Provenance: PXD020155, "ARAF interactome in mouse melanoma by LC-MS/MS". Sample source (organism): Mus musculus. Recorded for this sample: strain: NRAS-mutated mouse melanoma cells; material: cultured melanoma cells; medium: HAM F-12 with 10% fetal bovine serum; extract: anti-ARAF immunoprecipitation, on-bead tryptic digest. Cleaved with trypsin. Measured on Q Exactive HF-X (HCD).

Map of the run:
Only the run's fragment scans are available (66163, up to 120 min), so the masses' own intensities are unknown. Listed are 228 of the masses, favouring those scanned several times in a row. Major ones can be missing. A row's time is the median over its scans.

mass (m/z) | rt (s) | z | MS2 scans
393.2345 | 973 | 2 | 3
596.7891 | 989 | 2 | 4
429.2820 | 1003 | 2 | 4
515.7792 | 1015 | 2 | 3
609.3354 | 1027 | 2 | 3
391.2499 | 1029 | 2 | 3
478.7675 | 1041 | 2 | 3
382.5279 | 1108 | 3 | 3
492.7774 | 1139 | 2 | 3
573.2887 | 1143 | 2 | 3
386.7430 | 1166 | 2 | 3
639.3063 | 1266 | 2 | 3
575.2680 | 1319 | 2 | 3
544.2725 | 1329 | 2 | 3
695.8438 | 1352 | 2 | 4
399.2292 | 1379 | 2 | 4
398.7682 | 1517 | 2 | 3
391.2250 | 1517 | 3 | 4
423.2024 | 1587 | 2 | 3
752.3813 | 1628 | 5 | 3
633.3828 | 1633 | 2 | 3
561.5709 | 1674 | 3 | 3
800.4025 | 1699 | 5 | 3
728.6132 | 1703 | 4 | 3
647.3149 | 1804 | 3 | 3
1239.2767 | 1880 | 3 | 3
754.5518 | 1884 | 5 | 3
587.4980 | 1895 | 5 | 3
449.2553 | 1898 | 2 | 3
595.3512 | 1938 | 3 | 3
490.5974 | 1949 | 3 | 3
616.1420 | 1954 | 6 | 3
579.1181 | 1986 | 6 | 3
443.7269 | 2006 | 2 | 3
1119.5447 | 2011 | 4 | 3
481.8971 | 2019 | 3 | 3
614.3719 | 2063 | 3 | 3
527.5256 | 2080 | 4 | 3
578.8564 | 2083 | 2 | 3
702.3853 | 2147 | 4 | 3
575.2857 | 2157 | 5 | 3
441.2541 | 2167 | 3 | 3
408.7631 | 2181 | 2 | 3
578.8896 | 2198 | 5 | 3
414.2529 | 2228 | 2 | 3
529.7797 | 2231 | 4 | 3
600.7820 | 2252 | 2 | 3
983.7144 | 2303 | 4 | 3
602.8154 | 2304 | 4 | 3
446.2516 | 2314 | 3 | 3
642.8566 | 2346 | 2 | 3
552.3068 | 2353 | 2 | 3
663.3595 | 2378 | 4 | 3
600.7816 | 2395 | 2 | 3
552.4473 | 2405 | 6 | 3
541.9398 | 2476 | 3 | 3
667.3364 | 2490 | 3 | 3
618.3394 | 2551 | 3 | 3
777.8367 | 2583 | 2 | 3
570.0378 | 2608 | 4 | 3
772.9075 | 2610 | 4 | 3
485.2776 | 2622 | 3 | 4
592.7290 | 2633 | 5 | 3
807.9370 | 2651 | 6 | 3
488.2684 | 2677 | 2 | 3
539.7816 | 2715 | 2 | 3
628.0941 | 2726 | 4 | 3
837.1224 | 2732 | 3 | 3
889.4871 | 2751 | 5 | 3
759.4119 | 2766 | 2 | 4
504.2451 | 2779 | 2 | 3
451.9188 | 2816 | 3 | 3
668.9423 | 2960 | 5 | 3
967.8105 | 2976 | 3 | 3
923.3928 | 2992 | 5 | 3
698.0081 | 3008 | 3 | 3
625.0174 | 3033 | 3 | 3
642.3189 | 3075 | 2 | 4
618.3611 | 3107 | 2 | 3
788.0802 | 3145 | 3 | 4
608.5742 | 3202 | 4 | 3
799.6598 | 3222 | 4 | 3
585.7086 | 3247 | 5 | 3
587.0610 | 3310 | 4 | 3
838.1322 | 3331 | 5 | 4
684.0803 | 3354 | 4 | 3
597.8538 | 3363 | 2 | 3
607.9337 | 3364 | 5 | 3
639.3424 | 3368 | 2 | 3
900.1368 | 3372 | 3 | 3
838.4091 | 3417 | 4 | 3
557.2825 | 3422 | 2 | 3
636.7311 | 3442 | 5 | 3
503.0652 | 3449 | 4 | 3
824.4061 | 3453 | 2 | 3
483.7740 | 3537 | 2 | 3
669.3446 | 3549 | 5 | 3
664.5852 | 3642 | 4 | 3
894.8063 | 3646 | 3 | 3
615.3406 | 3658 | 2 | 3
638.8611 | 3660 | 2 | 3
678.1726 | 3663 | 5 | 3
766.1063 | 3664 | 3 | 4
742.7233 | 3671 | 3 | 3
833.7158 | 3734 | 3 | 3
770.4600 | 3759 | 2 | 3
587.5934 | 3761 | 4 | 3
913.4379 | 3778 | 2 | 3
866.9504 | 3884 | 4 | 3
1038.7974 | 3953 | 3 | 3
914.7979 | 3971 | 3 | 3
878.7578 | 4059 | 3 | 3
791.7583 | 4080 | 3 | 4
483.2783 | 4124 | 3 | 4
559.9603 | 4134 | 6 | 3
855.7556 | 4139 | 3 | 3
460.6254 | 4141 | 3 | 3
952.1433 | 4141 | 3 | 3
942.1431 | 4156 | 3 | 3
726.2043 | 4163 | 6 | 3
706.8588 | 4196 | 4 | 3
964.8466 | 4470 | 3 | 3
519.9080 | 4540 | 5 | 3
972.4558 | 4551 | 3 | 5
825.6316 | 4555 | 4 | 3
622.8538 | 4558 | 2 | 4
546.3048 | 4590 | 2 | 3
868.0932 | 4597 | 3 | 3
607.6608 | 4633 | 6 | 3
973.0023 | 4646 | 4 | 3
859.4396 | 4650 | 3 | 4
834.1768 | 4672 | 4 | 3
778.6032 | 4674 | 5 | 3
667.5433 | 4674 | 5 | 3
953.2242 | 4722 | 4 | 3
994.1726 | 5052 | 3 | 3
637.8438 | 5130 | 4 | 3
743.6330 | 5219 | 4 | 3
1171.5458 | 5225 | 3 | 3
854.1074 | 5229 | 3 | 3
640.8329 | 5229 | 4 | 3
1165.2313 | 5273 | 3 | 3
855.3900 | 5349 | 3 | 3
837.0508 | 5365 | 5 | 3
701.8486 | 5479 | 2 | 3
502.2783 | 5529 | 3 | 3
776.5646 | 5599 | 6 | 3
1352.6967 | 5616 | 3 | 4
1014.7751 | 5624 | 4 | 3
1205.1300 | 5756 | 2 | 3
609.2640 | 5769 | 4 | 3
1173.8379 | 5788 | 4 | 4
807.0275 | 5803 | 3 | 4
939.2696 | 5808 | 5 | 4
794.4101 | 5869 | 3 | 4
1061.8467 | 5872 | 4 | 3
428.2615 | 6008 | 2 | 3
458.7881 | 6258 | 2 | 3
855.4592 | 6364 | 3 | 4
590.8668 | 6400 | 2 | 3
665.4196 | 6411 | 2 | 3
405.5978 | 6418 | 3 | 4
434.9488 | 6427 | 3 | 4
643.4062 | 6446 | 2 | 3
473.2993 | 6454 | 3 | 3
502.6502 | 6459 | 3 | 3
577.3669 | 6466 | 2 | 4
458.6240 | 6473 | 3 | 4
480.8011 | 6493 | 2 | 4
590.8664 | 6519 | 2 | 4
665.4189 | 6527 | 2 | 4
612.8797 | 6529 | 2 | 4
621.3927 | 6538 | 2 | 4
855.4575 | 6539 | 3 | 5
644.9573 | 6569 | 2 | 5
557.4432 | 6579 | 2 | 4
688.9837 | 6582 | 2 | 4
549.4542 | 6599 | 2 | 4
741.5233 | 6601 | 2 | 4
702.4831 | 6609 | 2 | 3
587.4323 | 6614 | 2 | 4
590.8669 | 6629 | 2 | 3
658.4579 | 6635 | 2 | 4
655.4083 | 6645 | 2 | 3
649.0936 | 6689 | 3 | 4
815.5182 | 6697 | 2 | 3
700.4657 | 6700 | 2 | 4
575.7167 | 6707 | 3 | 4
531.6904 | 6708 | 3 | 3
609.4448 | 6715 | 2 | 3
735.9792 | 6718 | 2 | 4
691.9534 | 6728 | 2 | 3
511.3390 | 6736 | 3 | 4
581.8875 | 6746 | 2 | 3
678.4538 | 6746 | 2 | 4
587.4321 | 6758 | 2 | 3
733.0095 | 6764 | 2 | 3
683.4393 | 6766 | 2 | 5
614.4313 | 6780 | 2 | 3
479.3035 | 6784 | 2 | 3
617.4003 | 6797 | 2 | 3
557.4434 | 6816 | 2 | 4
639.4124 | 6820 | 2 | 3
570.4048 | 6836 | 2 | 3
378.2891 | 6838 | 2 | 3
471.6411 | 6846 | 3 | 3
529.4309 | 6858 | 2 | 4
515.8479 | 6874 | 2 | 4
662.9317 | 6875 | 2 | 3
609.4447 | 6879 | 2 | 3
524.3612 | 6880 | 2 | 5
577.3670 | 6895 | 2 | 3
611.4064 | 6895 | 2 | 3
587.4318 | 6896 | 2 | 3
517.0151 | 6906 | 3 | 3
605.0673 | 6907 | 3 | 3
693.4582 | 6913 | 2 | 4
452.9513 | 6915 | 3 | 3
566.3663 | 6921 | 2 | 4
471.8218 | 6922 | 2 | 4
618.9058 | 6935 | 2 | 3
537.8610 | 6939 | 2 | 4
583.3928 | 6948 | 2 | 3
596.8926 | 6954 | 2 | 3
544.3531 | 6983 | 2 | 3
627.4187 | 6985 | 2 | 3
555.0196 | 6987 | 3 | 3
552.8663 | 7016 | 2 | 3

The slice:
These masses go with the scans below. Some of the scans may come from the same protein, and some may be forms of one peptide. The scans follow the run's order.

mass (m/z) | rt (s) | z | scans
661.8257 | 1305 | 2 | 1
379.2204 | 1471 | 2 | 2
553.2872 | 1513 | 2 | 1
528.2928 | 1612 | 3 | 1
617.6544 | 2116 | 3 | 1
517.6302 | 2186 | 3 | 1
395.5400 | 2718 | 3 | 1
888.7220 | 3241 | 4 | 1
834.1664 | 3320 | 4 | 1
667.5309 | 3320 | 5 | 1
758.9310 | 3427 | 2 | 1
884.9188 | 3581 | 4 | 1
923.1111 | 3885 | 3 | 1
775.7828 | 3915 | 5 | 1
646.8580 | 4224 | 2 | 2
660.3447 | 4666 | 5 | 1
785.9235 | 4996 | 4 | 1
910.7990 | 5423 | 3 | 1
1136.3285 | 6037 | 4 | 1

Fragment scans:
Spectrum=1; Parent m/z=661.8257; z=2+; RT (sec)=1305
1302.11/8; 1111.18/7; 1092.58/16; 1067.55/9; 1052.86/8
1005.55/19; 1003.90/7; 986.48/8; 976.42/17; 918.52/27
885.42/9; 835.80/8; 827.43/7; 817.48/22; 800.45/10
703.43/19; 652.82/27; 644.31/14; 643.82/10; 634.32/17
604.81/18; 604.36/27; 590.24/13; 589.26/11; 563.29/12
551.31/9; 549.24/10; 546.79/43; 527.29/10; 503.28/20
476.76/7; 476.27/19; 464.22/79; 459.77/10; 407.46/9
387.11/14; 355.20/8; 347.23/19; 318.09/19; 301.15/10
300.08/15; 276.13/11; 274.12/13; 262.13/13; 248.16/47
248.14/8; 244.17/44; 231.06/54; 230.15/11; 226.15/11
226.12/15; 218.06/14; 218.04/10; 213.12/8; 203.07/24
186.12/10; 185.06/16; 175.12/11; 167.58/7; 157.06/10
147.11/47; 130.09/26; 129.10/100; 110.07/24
Fragment matches:
y_1	147.11
y_2	248.16
y_3	347.23
y_4	476.27
y_5	604.36
y_6	703.43
y_7	817.48
y_8	918.52
y_9	1005.55
y_9^2	503.28
y_10	1092.58
y_10^2	546.79
b_2	231.06
b_3	318.09
b_9	976.42
y_1-H2O	129.10
y_1-NH3	130.09
y_2-H2O	230.15
y_7-NH3	800.45
b_3-H2O	300.08
b_4-H2O	387.11
a_2	203.07
parent-H2O^2	652.82
Putative peptide: DDSSTNVKEVTK
Estimated confidence: very strong
Protein: C130026I21Rik protein (Sp140l2, Q922J2)

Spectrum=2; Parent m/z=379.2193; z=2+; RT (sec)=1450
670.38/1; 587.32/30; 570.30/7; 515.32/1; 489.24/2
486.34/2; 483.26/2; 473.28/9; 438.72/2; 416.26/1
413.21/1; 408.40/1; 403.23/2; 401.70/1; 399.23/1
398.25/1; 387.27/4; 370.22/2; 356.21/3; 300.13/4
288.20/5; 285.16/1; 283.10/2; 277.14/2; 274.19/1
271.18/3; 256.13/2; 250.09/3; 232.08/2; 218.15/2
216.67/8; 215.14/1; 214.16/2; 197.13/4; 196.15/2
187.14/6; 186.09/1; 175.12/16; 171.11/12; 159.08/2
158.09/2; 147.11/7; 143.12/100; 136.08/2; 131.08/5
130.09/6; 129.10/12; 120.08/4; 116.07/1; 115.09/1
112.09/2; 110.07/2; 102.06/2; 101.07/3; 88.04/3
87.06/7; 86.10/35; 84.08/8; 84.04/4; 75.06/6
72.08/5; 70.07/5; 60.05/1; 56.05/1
Fragment matches:
y_1	175.12
y_2	288.20
y_3	416.26
y_4	473.28
y_5	587.32
b_2	171.11
b_3	285.16
y_1-NH3	158.09
y_2-NH3	271.18
y_3-NH3	399.23
y_5-NH3	570.30
a_2	143.12
internal GQ	186.09
internal NGQ	300.13
internal INGQ	413.21
imm(Q-NH3)	84.04
imm(L/I)	86.10
imm(N)	87.06
imm(Q)	101.07
imm(R-NH3)	112.09
Putative peptide: GINGQLR
Estimated confidence: moderate
Protein: TBC1 domain family member 5 (Tbc1d5, Q80XQ2), if the peptide is right

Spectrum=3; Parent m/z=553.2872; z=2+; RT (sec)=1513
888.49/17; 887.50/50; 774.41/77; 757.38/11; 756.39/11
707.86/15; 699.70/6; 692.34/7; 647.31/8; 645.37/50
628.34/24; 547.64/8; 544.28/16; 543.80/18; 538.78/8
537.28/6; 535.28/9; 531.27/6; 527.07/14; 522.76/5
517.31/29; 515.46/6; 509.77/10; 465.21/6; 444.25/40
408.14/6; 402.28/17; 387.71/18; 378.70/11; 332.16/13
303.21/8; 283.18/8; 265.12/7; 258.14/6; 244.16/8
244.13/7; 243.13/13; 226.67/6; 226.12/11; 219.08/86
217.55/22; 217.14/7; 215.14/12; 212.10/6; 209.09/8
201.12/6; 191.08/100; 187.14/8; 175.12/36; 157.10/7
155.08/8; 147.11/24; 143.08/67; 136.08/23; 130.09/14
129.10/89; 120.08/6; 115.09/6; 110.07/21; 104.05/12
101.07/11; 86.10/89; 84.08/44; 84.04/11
Fragment matches:
y_1	175.12
y_2	303.21
y_3	402.28
y_4	517.31
y_5	645.37
y_6	774.41
y_6^2	387.71
y_7	887.50
y_7^2	444.25
y_8^2	509.77
b_2	219.08
b_3	332.16
y_5-NH3	628.34
y_6-NH3	757.38
y_6-H2O^2	378.70
a_2	191.08
parent-H2O^2	544.28
internal IE-CO	215.14
internal IE	243.13
imm(E-H2O)	84.04
imm(K-NH3)	84.08
imm(L/I)	86.10
imm(Q)	101.07
imm(M)	104.05
Putative peptide: SMIEQDVKR
Estimated confidence: very strong
Protein: TBC1 domain family member 5 (Tbc1d5, Q80XQ2)

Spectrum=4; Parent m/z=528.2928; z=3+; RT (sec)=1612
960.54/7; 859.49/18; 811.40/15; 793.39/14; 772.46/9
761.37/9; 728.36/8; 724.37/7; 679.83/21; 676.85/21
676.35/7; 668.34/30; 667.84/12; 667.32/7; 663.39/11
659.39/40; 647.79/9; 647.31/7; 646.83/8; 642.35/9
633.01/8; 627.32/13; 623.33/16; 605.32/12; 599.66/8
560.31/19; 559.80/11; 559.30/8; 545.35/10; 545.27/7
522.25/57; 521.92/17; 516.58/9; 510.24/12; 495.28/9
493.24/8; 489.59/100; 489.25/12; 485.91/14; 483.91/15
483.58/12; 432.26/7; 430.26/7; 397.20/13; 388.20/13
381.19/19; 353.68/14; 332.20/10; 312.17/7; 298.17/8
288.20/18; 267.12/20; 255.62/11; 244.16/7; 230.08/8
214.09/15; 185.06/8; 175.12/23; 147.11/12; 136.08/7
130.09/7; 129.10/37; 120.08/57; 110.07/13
Fragment matches:
y_1	147.11
y_3	432.26
y_4	545.35
y_5	659.39
y_6	772.46
y_7	859.49
y_7^2	430.26
y_8	960.54
b_4	510.24
b_4^2	255.62
b_5	623.33
b_5^2	312.17
b_6	724.37
b_7	811.40
y_1-H2O	129.10
y_1-NH3	130.09
y_5-NH3	642.35
b_5-H2O	605.32
b_6-H2O^2	353.68
b_7-H2O	793.39
b_7-H2O^2	397.20
imm(H)	110.07
Putative peptide: RHESLTSLNLERK
Estimated confidence: very strong
Protein: Protein FAM162A (Fam162a, Q9D6U8)

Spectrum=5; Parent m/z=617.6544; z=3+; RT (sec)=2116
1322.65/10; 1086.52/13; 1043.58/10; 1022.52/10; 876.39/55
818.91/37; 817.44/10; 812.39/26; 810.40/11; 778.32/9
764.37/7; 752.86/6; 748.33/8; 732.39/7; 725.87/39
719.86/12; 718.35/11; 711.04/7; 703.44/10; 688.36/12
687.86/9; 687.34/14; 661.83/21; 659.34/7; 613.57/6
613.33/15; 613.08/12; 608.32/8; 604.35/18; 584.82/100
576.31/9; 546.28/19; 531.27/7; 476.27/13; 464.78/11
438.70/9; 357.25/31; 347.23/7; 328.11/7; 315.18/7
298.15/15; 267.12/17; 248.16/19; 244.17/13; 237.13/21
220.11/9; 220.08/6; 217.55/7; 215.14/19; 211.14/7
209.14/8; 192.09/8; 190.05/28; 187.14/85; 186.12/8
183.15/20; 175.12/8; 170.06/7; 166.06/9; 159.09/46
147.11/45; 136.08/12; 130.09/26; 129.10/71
Against scan 1, the neutral mass is about 528.30 Da heavier. Shared peaks include scan 1's y_1, y_2, y_3, y_4 and y_6.
Fragment matches:
y_1	147.11
y_2	248.16
y_3	347.23
y_4	476.27
y_6	703.44
y_12	1322.65
y_12^2	661.83
y_13^2	725.87
y_14^2	818.91
y_14^3	546.28
b_2	215.14
y_1-H2O	129.10
y_1-NH3	130.09
y_14-NH3^2	810.40
a_2	187.14
imm(W)	159.09
Putative peptide: TLWKDDSSTNVKEVTK
Estimated confidence: very strong
Protein: C130026I21Rik protein (Sp140l2, Q922J2)

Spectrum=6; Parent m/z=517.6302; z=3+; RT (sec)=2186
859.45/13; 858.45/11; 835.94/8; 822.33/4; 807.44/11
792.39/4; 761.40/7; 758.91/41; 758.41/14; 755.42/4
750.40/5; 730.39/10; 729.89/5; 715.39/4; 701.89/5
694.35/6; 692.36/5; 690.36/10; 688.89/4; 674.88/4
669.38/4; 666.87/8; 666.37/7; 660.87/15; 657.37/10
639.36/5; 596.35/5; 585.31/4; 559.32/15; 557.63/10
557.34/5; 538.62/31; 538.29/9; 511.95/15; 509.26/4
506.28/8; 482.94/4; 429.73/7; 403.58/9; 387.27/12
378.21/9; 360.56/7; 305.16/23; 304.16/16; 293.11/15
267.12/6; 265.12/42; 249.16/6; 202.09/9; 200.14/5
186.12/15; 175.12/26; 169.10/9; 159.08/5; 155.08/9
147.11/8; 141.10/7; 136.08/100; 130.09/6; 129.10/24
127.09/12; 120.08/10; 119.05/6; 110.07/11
Fragment matches:
y_1	175.12
y_5	557.34
y_10^3	403.58
y_11^2	669.38
b_11^2	639.36
b_12^2	688.89
y_10-NH3^2	596.35
y_11-NH3^2	660.87
a_2	186.12
parent-NH3^3	511.95
Putative peptide: NVEERPRLPSVVR
Estimated confidence: strong
Protein: C130026I21Rik protein (Sp140l2, Q922J2)

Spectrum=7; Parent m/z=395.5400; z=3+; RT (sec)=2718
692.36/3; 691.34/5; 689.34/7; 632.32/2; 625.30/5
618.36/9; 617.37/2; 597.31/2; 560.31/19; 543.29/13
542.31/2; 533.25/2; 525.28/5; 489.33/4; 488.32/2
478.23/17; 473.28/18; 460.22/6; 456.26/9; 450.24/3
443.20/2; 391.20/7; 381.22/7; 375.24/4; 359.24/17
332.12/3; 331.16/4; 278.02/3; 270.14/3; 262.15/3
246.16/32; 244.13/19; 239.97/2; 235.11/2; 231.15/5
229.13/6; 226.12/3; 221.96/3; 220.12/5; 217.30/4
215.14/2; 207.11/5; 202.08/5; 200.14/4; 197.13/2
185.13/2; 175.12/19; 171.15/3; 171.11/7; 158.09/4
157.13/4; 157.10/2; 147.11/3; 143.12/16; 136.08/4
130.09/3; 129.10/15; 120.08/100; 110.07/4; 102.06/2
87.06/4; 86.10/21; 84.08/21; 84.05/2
Fragment matches:
y_1	175.12
y_2	246.16
y_3	359.24
y_4	473.28
y_5	560.31
b_2	244.13
b_3	331.16
b_4	478.23
b_5	625.30
y_1-NH3	158.09
y_2-NH3	229.13
y_4-NH3	456.26
y_5-H2O	542.31
y_5-NH3	543.29
b_2-H2O	226.12
b_4-H2O	460.22
a_4	450.24
a_5	597.31
internal IA-CO	157.13
internal IA	185.13
internal SN	202.08
internal SF-CO	207.11
internal SF	235.11
imm(K-NH3)	84.08
imm(L/I)	86.10
imm(N)	87.06
imm(F)	120.08
Putative peptide: KDSFFSNIAR
Estimated confidence: very strong
Protein: TBC1 domain family member 5 (Tbc1d5, Q80XQ2)

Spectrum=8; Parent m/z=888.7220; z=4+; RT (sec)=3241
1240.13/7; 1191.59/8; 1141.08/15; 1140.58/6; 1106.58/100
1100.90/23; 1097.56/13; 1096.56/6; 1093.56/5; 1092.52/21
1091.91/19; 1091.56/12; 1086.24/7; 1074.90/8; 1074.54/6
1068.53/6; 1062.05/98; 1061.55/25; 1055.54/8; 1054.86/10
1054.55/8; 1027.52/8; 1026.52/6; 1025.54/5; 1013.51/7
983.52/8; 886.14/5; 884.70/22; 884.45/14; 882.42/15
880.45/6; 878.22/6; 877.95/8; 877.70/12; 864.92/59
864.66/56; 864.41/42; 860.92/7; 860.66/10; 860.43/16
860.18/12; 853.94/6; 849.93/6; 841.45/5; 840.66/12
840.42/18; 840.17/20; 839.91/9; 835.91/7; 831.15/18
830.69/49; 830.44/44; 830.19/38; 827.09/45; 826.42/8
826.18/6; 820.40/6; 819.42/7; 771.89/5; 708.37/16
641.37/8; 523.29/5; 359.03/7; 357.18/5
Fragment matches: none made
Putative peptide: none found

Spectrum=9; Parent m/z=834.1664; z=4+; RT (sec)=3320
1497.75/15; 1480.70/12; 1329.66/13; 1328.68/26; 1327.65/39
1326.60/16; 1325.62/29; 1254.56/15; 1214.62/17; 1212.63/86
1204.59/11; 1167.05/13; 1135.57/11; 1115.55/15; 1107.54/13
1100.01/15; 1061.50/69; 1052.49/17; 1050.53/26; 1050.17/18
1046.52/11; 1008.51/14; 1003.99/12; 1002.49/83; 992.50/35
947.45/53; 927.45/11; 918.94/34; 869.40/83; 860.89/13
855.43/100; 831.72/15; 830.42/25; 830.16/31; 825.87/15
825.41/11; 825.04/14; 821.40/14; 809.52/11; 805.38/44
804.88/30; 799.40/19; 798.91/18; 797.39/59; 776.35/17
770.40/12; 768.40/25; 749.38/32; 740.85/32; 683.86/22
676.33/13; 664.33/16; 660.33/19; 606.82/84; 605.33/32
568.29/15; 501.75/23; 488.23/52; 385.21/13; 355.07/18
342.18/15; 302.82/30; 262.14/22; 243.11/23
Fragment matches:
y_5	605.33
y_6	768.40
y_7	855.43
y_8	1002.49
y_8^2	501.75
y_10	1212.63
y_10^2	606.82
y_11	1327.65
y_11^2	664.33
y_13	1497.75
y_13^2	749.38
y_14^2	798.91
y_19^2	1100.01
b_6	660.33
b_7	797.39
b_10	1135.57
b_10^2	568.29
b_12^2	676.33
b_13	1480.70
b_13^2	740.85
b_14^2	804.88
b_15^2	869.40
b_16^2	918.94
b_17^2	947.45
b_18^2	1003.99
b_19^2	1061.50
b_11-H2O	1204.59
b_15-NH3^2	860.89
b_19-H2O^2	1052.49
internal VGID	385.21
b_14^2 13C	805.38
Putative peptide: SVSETRHPLQSEEQEVGIDPLFSYSNKTR
Estimated confidence: very strong
Protein: TBC1 domain family member 5 (Tbc1d5, Q80XQ2)

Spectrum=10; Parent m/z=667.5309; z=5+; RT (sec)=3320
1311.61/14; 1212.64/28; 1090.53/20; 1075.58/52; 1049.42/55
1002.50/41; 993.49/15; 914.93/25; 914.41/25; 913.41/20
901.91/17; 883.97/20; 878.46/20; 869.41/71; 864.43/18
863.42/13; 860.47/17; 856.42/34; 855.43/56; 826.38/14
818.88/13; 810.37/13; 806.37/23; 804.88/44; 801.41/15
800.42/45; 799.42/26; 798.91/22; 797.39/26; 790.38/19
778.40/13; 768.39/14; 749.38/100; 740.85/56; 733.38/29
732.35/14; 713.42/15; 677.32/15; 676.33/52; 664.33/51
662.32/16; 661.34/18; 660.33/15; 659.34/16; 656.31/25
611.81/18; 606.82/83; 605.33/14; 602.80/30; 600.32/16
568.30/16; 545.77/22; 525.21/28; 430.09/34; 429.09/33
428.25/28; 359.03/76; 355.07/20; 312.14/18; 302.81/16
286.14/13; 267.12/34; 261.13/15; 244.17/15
Same neutral mass as scan 9, in a different charge state and at about the same time. Recurring here: that scan's y_6, y_7, y_8, y_10, y_10^2, y_11^2, y_13^2 and y_14^2.
Fragment matches:
y_5	605.33
y_6	768.39
y_7	855.43
y_8	1002.50
y_10	1212.64
y_10^2	606.82
y_11^2	664.33
y_13^2	749.38
y_14^2	798.91
b_6	660.33
b_7	797.39
b_10^2	568.30
b_11^2	611.81
b_12^2	676.33
b_13^2	740.85
b_14^2	804.88
b_15^2	869.41
b_11-H2O^2	602.80
b_13-NH3^2	732.35
internal EVG	286.14
Putative peptide: SVSETRHPLQSEEQEVGIDPLFSYSNKTR
Estimated confidence: very strong
Protein: TBC1 domain family member 5 (Tbc1d5, Q80XQ2)

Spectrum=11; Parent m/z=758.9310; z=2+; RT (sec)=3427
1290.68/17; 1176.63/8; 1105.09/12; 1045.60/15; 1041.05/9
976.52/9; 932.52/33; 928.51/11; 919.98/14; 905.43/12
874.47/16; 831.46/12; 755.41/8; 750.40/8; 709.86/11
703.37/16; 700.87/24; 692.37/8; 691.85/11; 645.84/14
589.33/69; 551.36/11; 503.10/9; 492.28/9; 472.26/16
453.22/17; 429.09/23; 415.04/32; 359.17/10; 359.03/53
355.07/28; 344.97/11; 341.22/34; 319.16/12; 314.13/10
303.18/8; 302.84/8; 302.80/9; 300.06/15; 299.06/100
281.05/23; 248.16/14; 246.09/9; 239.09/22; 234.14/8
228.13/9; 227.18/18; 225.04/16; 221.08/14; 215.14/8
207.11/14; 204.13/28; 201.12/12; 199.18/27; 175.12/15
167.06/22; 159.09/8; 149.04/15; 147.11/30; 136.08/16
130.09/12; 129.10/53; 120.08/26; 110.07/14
Fragment matches:
y_1	147.11
y_2	248.16
y_4	492.28
y_5	589.33
y_6	703.37
y_7	831.46
y_8	932.52
y_9	1045.60
y_10	1176.63
y_11	1290.68
y_11^2	645.84
b_2	227.18
b_3	341.22
b_4	472.26
y_1-H2O	129.10
y_1-NH3	130.09
a_2	199.18
internal LNM	359.17
imm(F)	120.08
Putative peptide: ILNMLTKNPPFTK
Estimated confidence: very strong
Protein: Transcription initiation factor TFIID subunit 2 (Taf2, Q8C176)

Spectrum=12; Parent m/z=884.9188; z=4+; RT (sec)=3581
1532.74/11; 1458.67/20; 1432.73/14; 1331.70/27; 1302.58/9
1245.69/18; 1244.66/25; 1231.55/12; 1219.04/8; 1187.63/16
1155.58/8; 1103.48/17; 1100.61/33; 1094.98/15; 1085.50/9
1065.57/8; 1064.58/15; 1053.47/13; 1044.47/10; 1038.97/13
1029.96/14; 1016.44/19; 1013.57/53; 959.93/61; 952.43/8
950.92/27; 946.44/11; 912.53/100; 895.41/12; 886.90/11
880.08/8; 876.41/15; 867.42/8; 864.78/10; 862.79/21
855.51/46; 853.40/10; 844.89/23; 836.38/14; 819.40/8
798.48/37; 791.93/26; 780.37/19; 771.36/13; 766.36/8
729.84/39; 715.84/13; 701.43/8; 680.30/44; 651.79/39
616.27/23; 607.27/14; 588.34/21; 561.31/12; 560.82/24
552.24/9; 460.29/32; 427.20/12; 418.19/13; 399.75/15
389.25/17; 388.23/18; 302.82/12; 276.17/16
Fragment matches:
y_2	276.17
y_3	389.25
y_4	460.29
y_5	588.34
y_6	701.43
y_7	798.48
y_7^2	399.75
y_8	855.51
y_9	912.53
y_10	1013.57
y_11	1100.61
y_12	1187.63
y_13	1244.66
y_14	1331.70
y_15	1432.73
b_6	766.36
b_7	853.40
b_7^2	427.20
b_8	1016.44
b_9	1103.48
b_9^2	552.24
b_10	1231.55
b_10^2	616.27
b_11	1302.58
b_11^2	651.79
b_12^2	680.30
b_13	1458.67
b_13^2	729.84
b_14^2	780.37
b_15^2	844.89
b_16^2	895.41
b_17^2	959.93
b_22^2	1219.04
b_7-H2O^2	418.19
b_10-H2O^2	607.27
b_14-H2O^2	771.36
b_15-NH3^2	836.38
b_16-NH3^2	886.90
b_17-H2O^2	950.92
b_18-NH3^2	1044.47
b_19-NH3^2	1094.98
Putative peptide: RTEHNQSYSQAGVTETEWTSGSSTGGPLQALTR
Estimated confidence: very strong
Protein: Lamina-associated polypeptide 2, isoforms beta/delta/epsilon/gamma (Tmpo, Q61029)

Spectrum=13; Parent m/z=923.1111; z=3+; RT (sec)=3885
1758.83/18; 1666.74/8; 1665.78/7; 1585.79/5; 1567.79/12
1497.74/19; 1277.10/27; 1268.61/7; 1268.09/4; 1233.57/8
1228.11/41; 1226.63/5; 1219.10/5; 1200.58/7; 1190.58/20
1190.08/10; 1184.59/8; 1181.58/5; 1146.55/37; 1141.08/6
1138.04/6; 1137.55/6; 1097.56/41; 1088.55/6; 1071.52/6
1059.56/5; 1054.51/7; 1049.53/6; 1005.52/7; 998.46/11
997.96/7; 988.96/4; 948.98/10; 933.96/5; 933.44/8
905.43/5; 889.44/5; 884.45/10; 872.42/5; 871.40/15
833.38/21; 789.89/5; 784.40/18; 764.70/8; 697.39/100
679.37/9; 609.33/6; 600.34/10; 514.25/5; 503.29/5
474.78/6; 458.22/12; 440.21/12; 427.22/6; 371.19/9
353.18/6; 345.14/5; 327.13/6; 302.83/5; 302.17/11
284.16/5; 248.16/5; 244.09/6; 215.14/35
Fragment matches:
y_2	248.16
y_5	503.29
y_6	600.34
y_7	697.39
y_16	1665.78
y_16^2	833.38
y_18^2	933.44
y_19^2	997.96
y_20^2	1054.51
y_22^2	1146.55
y_24^2	1233.57
y_25^2	1277.10
b_2	215.14
b_3	302.17
y_7-H2O	679.37
y_12-H3PO4	1200.58
y_16-H3PO4	1567.79
y_16-H3PO4^2	784.40
y_19-H3PO4^2	948.98
y_19-H2O^2	988.96
y_20-H3PO4^2	1005.52
y_22-H3PO4^2	1097.56
y_22-H2O^2	1137.55
y_22-NH3^2	1138.04
y_23-H3PO4^2	1141.08
y_24-H3PO4^2	1184.59
y_25-H3PO4^2	1228.11
y_25-H2O^2	1268.09
b_3-H2O	284.16
b_4-H2O	371.19
b_5-H2O	458.22
internal PPSA	353.18
internal PSIE	427.22
internal PSIES	514.25
y_19^2 13C	998.46
Putative peptide: TISSSPSIESLPGGREFTGS(+79.97)PPPSATK
Estimated confidence: moderate
Other contenders: TISSSPSIESLPGGREFT(+79.97)GSPPPSATK (very weak)
Protein: TBC1 domain family member 5 (Tbc1d5, Q80XQ2)

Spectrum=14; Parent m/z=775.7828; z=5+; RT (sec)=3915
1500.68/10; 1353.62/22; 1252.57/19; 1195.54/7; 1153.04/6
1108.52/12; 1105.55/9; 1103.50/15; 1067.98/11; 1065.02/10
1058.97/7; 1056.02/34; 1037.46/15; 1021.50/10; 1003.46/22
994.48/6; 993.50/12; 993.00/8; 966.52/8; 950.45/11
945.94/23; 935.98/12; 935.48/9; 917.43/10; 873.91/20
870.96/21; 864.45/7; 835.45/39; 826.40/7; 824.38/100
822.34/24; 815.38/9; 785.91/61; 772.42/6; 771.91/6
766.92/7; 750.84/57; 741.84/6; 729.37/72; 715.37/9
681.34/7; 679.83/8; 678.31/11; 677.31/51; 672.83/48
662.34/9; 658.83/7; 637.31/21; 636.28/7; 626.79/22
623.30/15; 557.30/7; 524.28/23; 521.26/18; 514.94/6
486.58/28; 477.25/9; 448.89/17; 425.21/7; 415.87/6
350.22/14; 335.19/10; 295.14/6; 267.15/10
Fragment matches: none made
Putative peptide: not identified

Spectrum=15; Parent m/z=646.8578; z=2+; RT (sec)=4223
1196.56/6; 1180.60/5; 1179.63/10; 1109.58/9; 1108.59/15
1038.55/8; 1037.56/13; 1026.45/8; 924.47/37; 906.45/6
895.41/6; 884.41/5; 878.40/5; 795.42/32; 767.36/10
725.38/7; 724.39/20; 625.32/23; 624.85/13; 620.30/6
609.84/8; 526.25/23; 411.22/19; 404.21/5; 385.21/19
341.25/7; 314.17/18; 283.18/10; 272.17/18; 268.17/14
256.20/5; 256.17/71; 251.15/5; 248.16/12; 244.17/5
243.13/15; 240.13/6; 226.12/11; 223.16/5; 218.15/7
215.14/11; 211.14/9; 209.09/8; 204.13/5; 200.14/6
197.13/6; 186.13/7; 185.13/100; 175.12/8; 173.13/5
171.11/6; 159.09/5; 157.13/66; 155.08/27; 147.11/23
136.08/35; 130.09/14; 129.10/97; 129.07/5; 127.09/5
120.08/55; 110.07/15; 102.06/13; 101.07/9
Fragment matches:
y_1	147.11
y_2	248.16
y_3	411.22
y_4	526.25
y_5	625.32
y_6	724.39
y_7	795.42
y_8	924.47
y_9	1037.56
y_10	1108.59
y_11	1179.63
b_2	185.13
b_3	256.17
y_1-H2O	129.10
y_1-NH3	130.09
y_8-H2O	906.45
a_2	157.13
internal AV	171.11
internal LE-CO	215.14
internal LE	243.13
internal ALE	314.17
internal AALE	385.21
imm(E)	102.06
imm(Y)	136.08
Putative peptide: IAALEAVVDYTK
Estimated confidence: very strong
Protein: Transcription initiation factor TFIID subunit 2 (Taf2, Q8C176)

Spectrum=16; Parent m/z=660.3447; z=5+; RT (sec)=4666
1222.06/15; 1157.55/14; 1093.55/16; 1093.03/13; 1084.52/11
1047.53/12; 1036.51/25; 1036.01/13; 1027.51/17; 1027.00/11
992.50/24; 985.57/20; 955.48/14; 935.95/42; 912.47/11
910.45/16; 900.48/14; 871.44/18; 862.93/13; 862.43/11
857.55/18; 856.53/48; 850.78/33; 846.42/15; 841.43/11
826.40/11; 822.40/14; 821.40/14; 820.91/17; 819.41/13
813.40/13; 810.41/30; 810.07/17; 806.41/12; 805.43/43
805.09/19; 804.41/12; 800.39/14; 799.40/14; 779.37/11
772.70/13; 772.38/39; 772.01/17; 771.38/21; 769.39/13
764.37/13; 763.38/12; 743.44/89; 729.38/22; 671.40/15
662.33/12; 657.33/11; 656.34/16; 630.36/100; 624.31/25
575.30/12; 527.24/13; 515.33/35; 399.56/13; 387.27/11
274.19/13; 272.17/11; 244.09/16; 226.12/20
Fragment matches:
y_2	274.19
y_3	387.27
y_4	515.33
y_5	630.36
y_6	743.44
y_7	856.53
b_8	955.48
b_11^2	657.33
b_13^2	771.38
b_14^2	820.91
b_15^2	871.44
b_16^2	935.95
b_16^3	624.31
b_17^2	992.50
b_18^2	1036.01
b_19^2	1093.03
b_20^2	1157.55
b_15-H2O^2	862.43
b_15-NH3^2	862.93
b_18-H2O^2	1027.00
b_18-NH3^2	1027.51
b_19-NH3^2	1084.52
internal NE	244.09
b_18^2 13C	1036.51
Putative peptide: TDKPRLEDKDDLDVTELSNEQLLDQLVR
Estimated confidence: very strong
Protein: a variant or close relative of Lamina-associated polypeptide 2, isoforms beta/delta/epsilon/gamma (Tmpo, Q61029)

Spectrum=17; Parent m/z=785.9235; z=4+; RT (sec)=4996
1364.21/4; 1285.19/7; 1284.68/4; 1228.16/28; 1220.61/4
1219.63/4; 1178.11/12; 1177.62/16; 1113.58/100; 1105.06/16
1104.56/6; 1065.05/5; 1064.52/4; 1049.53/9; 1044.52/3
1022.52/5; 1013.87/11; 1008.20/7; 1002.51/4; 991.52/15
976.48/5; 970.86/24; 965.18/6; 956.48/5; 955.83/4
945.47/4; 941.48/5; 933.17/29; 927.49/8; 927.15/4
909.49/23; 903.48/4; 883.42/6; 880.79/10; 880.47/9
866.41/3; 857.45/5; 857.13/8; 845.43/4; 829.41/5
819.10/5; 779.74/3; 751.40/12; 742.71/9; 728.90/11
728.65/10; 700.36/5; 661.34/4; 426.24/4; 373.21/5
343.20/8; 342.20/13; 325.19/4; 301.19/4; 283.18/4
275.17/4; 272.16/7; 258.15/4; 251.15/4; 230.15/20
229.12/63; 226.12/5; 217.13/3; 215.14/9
Fragment matches:
y_2	275.17
y_6	751.40
y_8	1022.52
y_16^2	991.52
y_16^3	661.34
y_17^2	1065.05
y_18^2	1113.58
y_18^3	742.71
y_19^2	1177.62
y_20^2	1228.16
y_20^3	819.10
y_21^2	1284.68
y_22^3	880.47
y_23^3	909.49
y_24^3	933.17
y_25^3	970.86
y_26^3	1013.87
b_2	229.12
b_3	342.20
y_2-NH3	258.15
y_18-H2O^2	1104.56
y_18-NH3^2	1105.06
y_20-NH3^2	1219.63
internal IT	215.14
internal TK	230.15
internal IAS	272.16
internal IASA	343.20
internal SAIT	373.21
y_21^2 13C	1285.19
Putative peptide: VEIASAITKPFPFLMSLRDRDFISEQK isolated at M+2
Estimated confidence: very strong
Protein: C130026I21Rik protein (Sp140l2, Q922J2)

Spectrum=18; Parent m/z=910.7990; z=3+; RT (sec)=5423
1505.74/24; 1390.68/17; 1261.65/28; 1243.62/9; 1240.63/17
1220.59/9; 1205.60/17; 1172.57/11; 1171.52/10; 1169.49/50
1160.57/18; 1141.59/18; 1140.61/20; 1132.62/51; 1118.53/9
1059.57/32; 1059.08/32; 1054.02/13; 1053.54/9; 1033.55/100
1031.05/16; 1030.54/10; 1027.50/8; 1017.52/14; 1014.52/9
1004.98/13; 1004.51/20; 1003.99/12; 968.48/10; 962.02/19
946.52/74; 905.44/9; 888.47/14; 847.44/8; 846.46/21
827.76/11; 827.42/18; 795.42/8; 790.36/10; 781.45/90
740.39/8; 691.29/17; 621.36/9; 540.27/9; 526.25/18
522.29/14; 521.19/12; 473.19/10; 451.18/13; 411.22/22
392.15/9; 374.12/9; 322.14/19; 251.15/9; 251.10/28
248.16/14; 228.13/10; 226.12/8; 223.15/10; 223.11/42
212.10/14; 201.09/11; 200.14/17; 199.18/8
Against scan 15, the neutral mass is about 1437.67 Da heavier. Recurring here: scan 15's y_2, y_3, y_4 and y_7.
Fragment matches:
y_2	248.16
y_3	411.22
y_4	526.25
y_7	795.42
y_14^2	781.45
y_17^2	962.02
y_19^2	1059.08
y_20^2	1140.61
y_22^2	1240.63
b_2	251.10
b_3	322.14
b_4	451.18
b_10	1169.49
b_17^2	968.48
b_18^2	1003.99
b_19^2	1053.54
b_21^2	1160.57
a_2	223.11
Putative peptide: SYAEYGHFVDIRIAALEAVVDYTK
Estimated confidence: very strong
Protein: Transcription initiation factor TFIID subunit 2 (Taf2, Q8C176)

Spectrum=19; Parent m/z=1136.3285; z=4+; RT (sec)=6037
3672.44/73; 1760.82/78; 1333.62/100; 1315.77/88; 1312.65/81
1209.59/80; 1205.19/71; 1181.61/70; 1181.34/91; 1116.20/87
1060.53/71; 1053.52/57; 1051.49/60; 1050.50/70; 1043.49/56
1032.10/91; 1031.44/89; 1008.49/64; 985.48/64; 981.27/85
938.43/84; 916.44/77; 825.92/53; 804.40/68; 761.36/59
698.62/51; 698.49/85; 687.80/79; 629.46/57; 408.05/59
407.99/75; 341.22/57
Fragment matches: none made
Putative peptide: unassigned

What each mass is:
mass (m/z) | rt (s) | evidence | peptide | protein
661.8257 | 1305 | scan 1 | DDSSTNVKEVTK | Sp140l2
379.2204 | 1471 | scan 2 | GINGQLR (uncertain) | Tbc1d5, if the peptide is right
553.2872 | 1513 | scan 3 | SMIEQDVKR | Tbc1d5
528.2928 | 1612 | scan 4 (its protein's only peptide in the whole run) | RHESLTSLNLERK | Fam162a (rests on one peptide)
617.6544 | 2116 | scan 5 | TLWKDDSSTNVKEVTK | Sp140l2
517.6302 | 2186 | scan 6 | NVEERPRLPSVVR | Sp140l2
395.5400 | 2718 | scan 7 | KDSFFSNIAR | Tbc1d5
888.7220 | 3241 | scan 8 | unassigned | -
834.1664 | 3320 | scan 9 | SVSETRHPLQSEEQEVGIDPLFSYSNKTR | Tbc1d5
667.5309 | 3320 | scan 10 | SVSETRHPLQSEEQEVGIDPLFSYSNKTR | Tbc1d5
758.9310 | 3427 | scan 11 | ILNMLTKNPPFTK | Taf2
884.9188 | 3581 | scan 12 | RTEHNQSYSQAGVTETEWTSGSSTGGPLQALTR | Tmpo
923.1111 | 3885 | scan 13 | TISSSPSIESLPGGREFTGS(+79.97)PPPSATK (site uncertain) | Tbc1d5
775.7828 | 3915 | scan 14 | unassigned | -
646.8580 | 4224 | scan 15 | IAALEAVVDYTK | Taf2
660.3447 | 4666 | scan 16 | TDKPRLEDKDDLDVTELSNEQLLDQLVR | a variant or close relative of Tmpo
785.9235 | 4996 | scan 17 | VEIASAITKPFPFLMSLRDRDFISEQK isolated at M+2 | Sp140l2
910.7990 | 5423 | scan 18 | SYAEYGHFVDIRIAALEAVVDYTK | Taf2
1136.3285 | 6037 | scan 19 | unassigned | -

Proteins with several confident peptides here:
- Scans 1, 5, 6 and 17: 4 peptides of C130026I21Rik protein (Sp140l2, Q922J2). These scans cover residues 37-63, 137-149 and 245-260 of its 397 residues.
- Scans 3, 7, 9, 10 and 13: 4 peptides of TBC1 domain family member 5 (Tbc1d5, Q80XQ2). These scans cover residues 4-32, 161-169 and 559-595 of its 815 residues. Scan 2 may belong here too.
- Scans 11, 15 and 18: 3 peptides of Transcription initiation factor TFIID subunit 2 (Taf2, Q8C176). These scans cover residues 866-889 and 916-928 of its 1104 residues.
- Scans 12 and 16: 2 peptides of Lamina-associated polypeptide 2, isoforms beta/delta/epsilon/gamma (Tmpo, Q61029) or of its close relatives.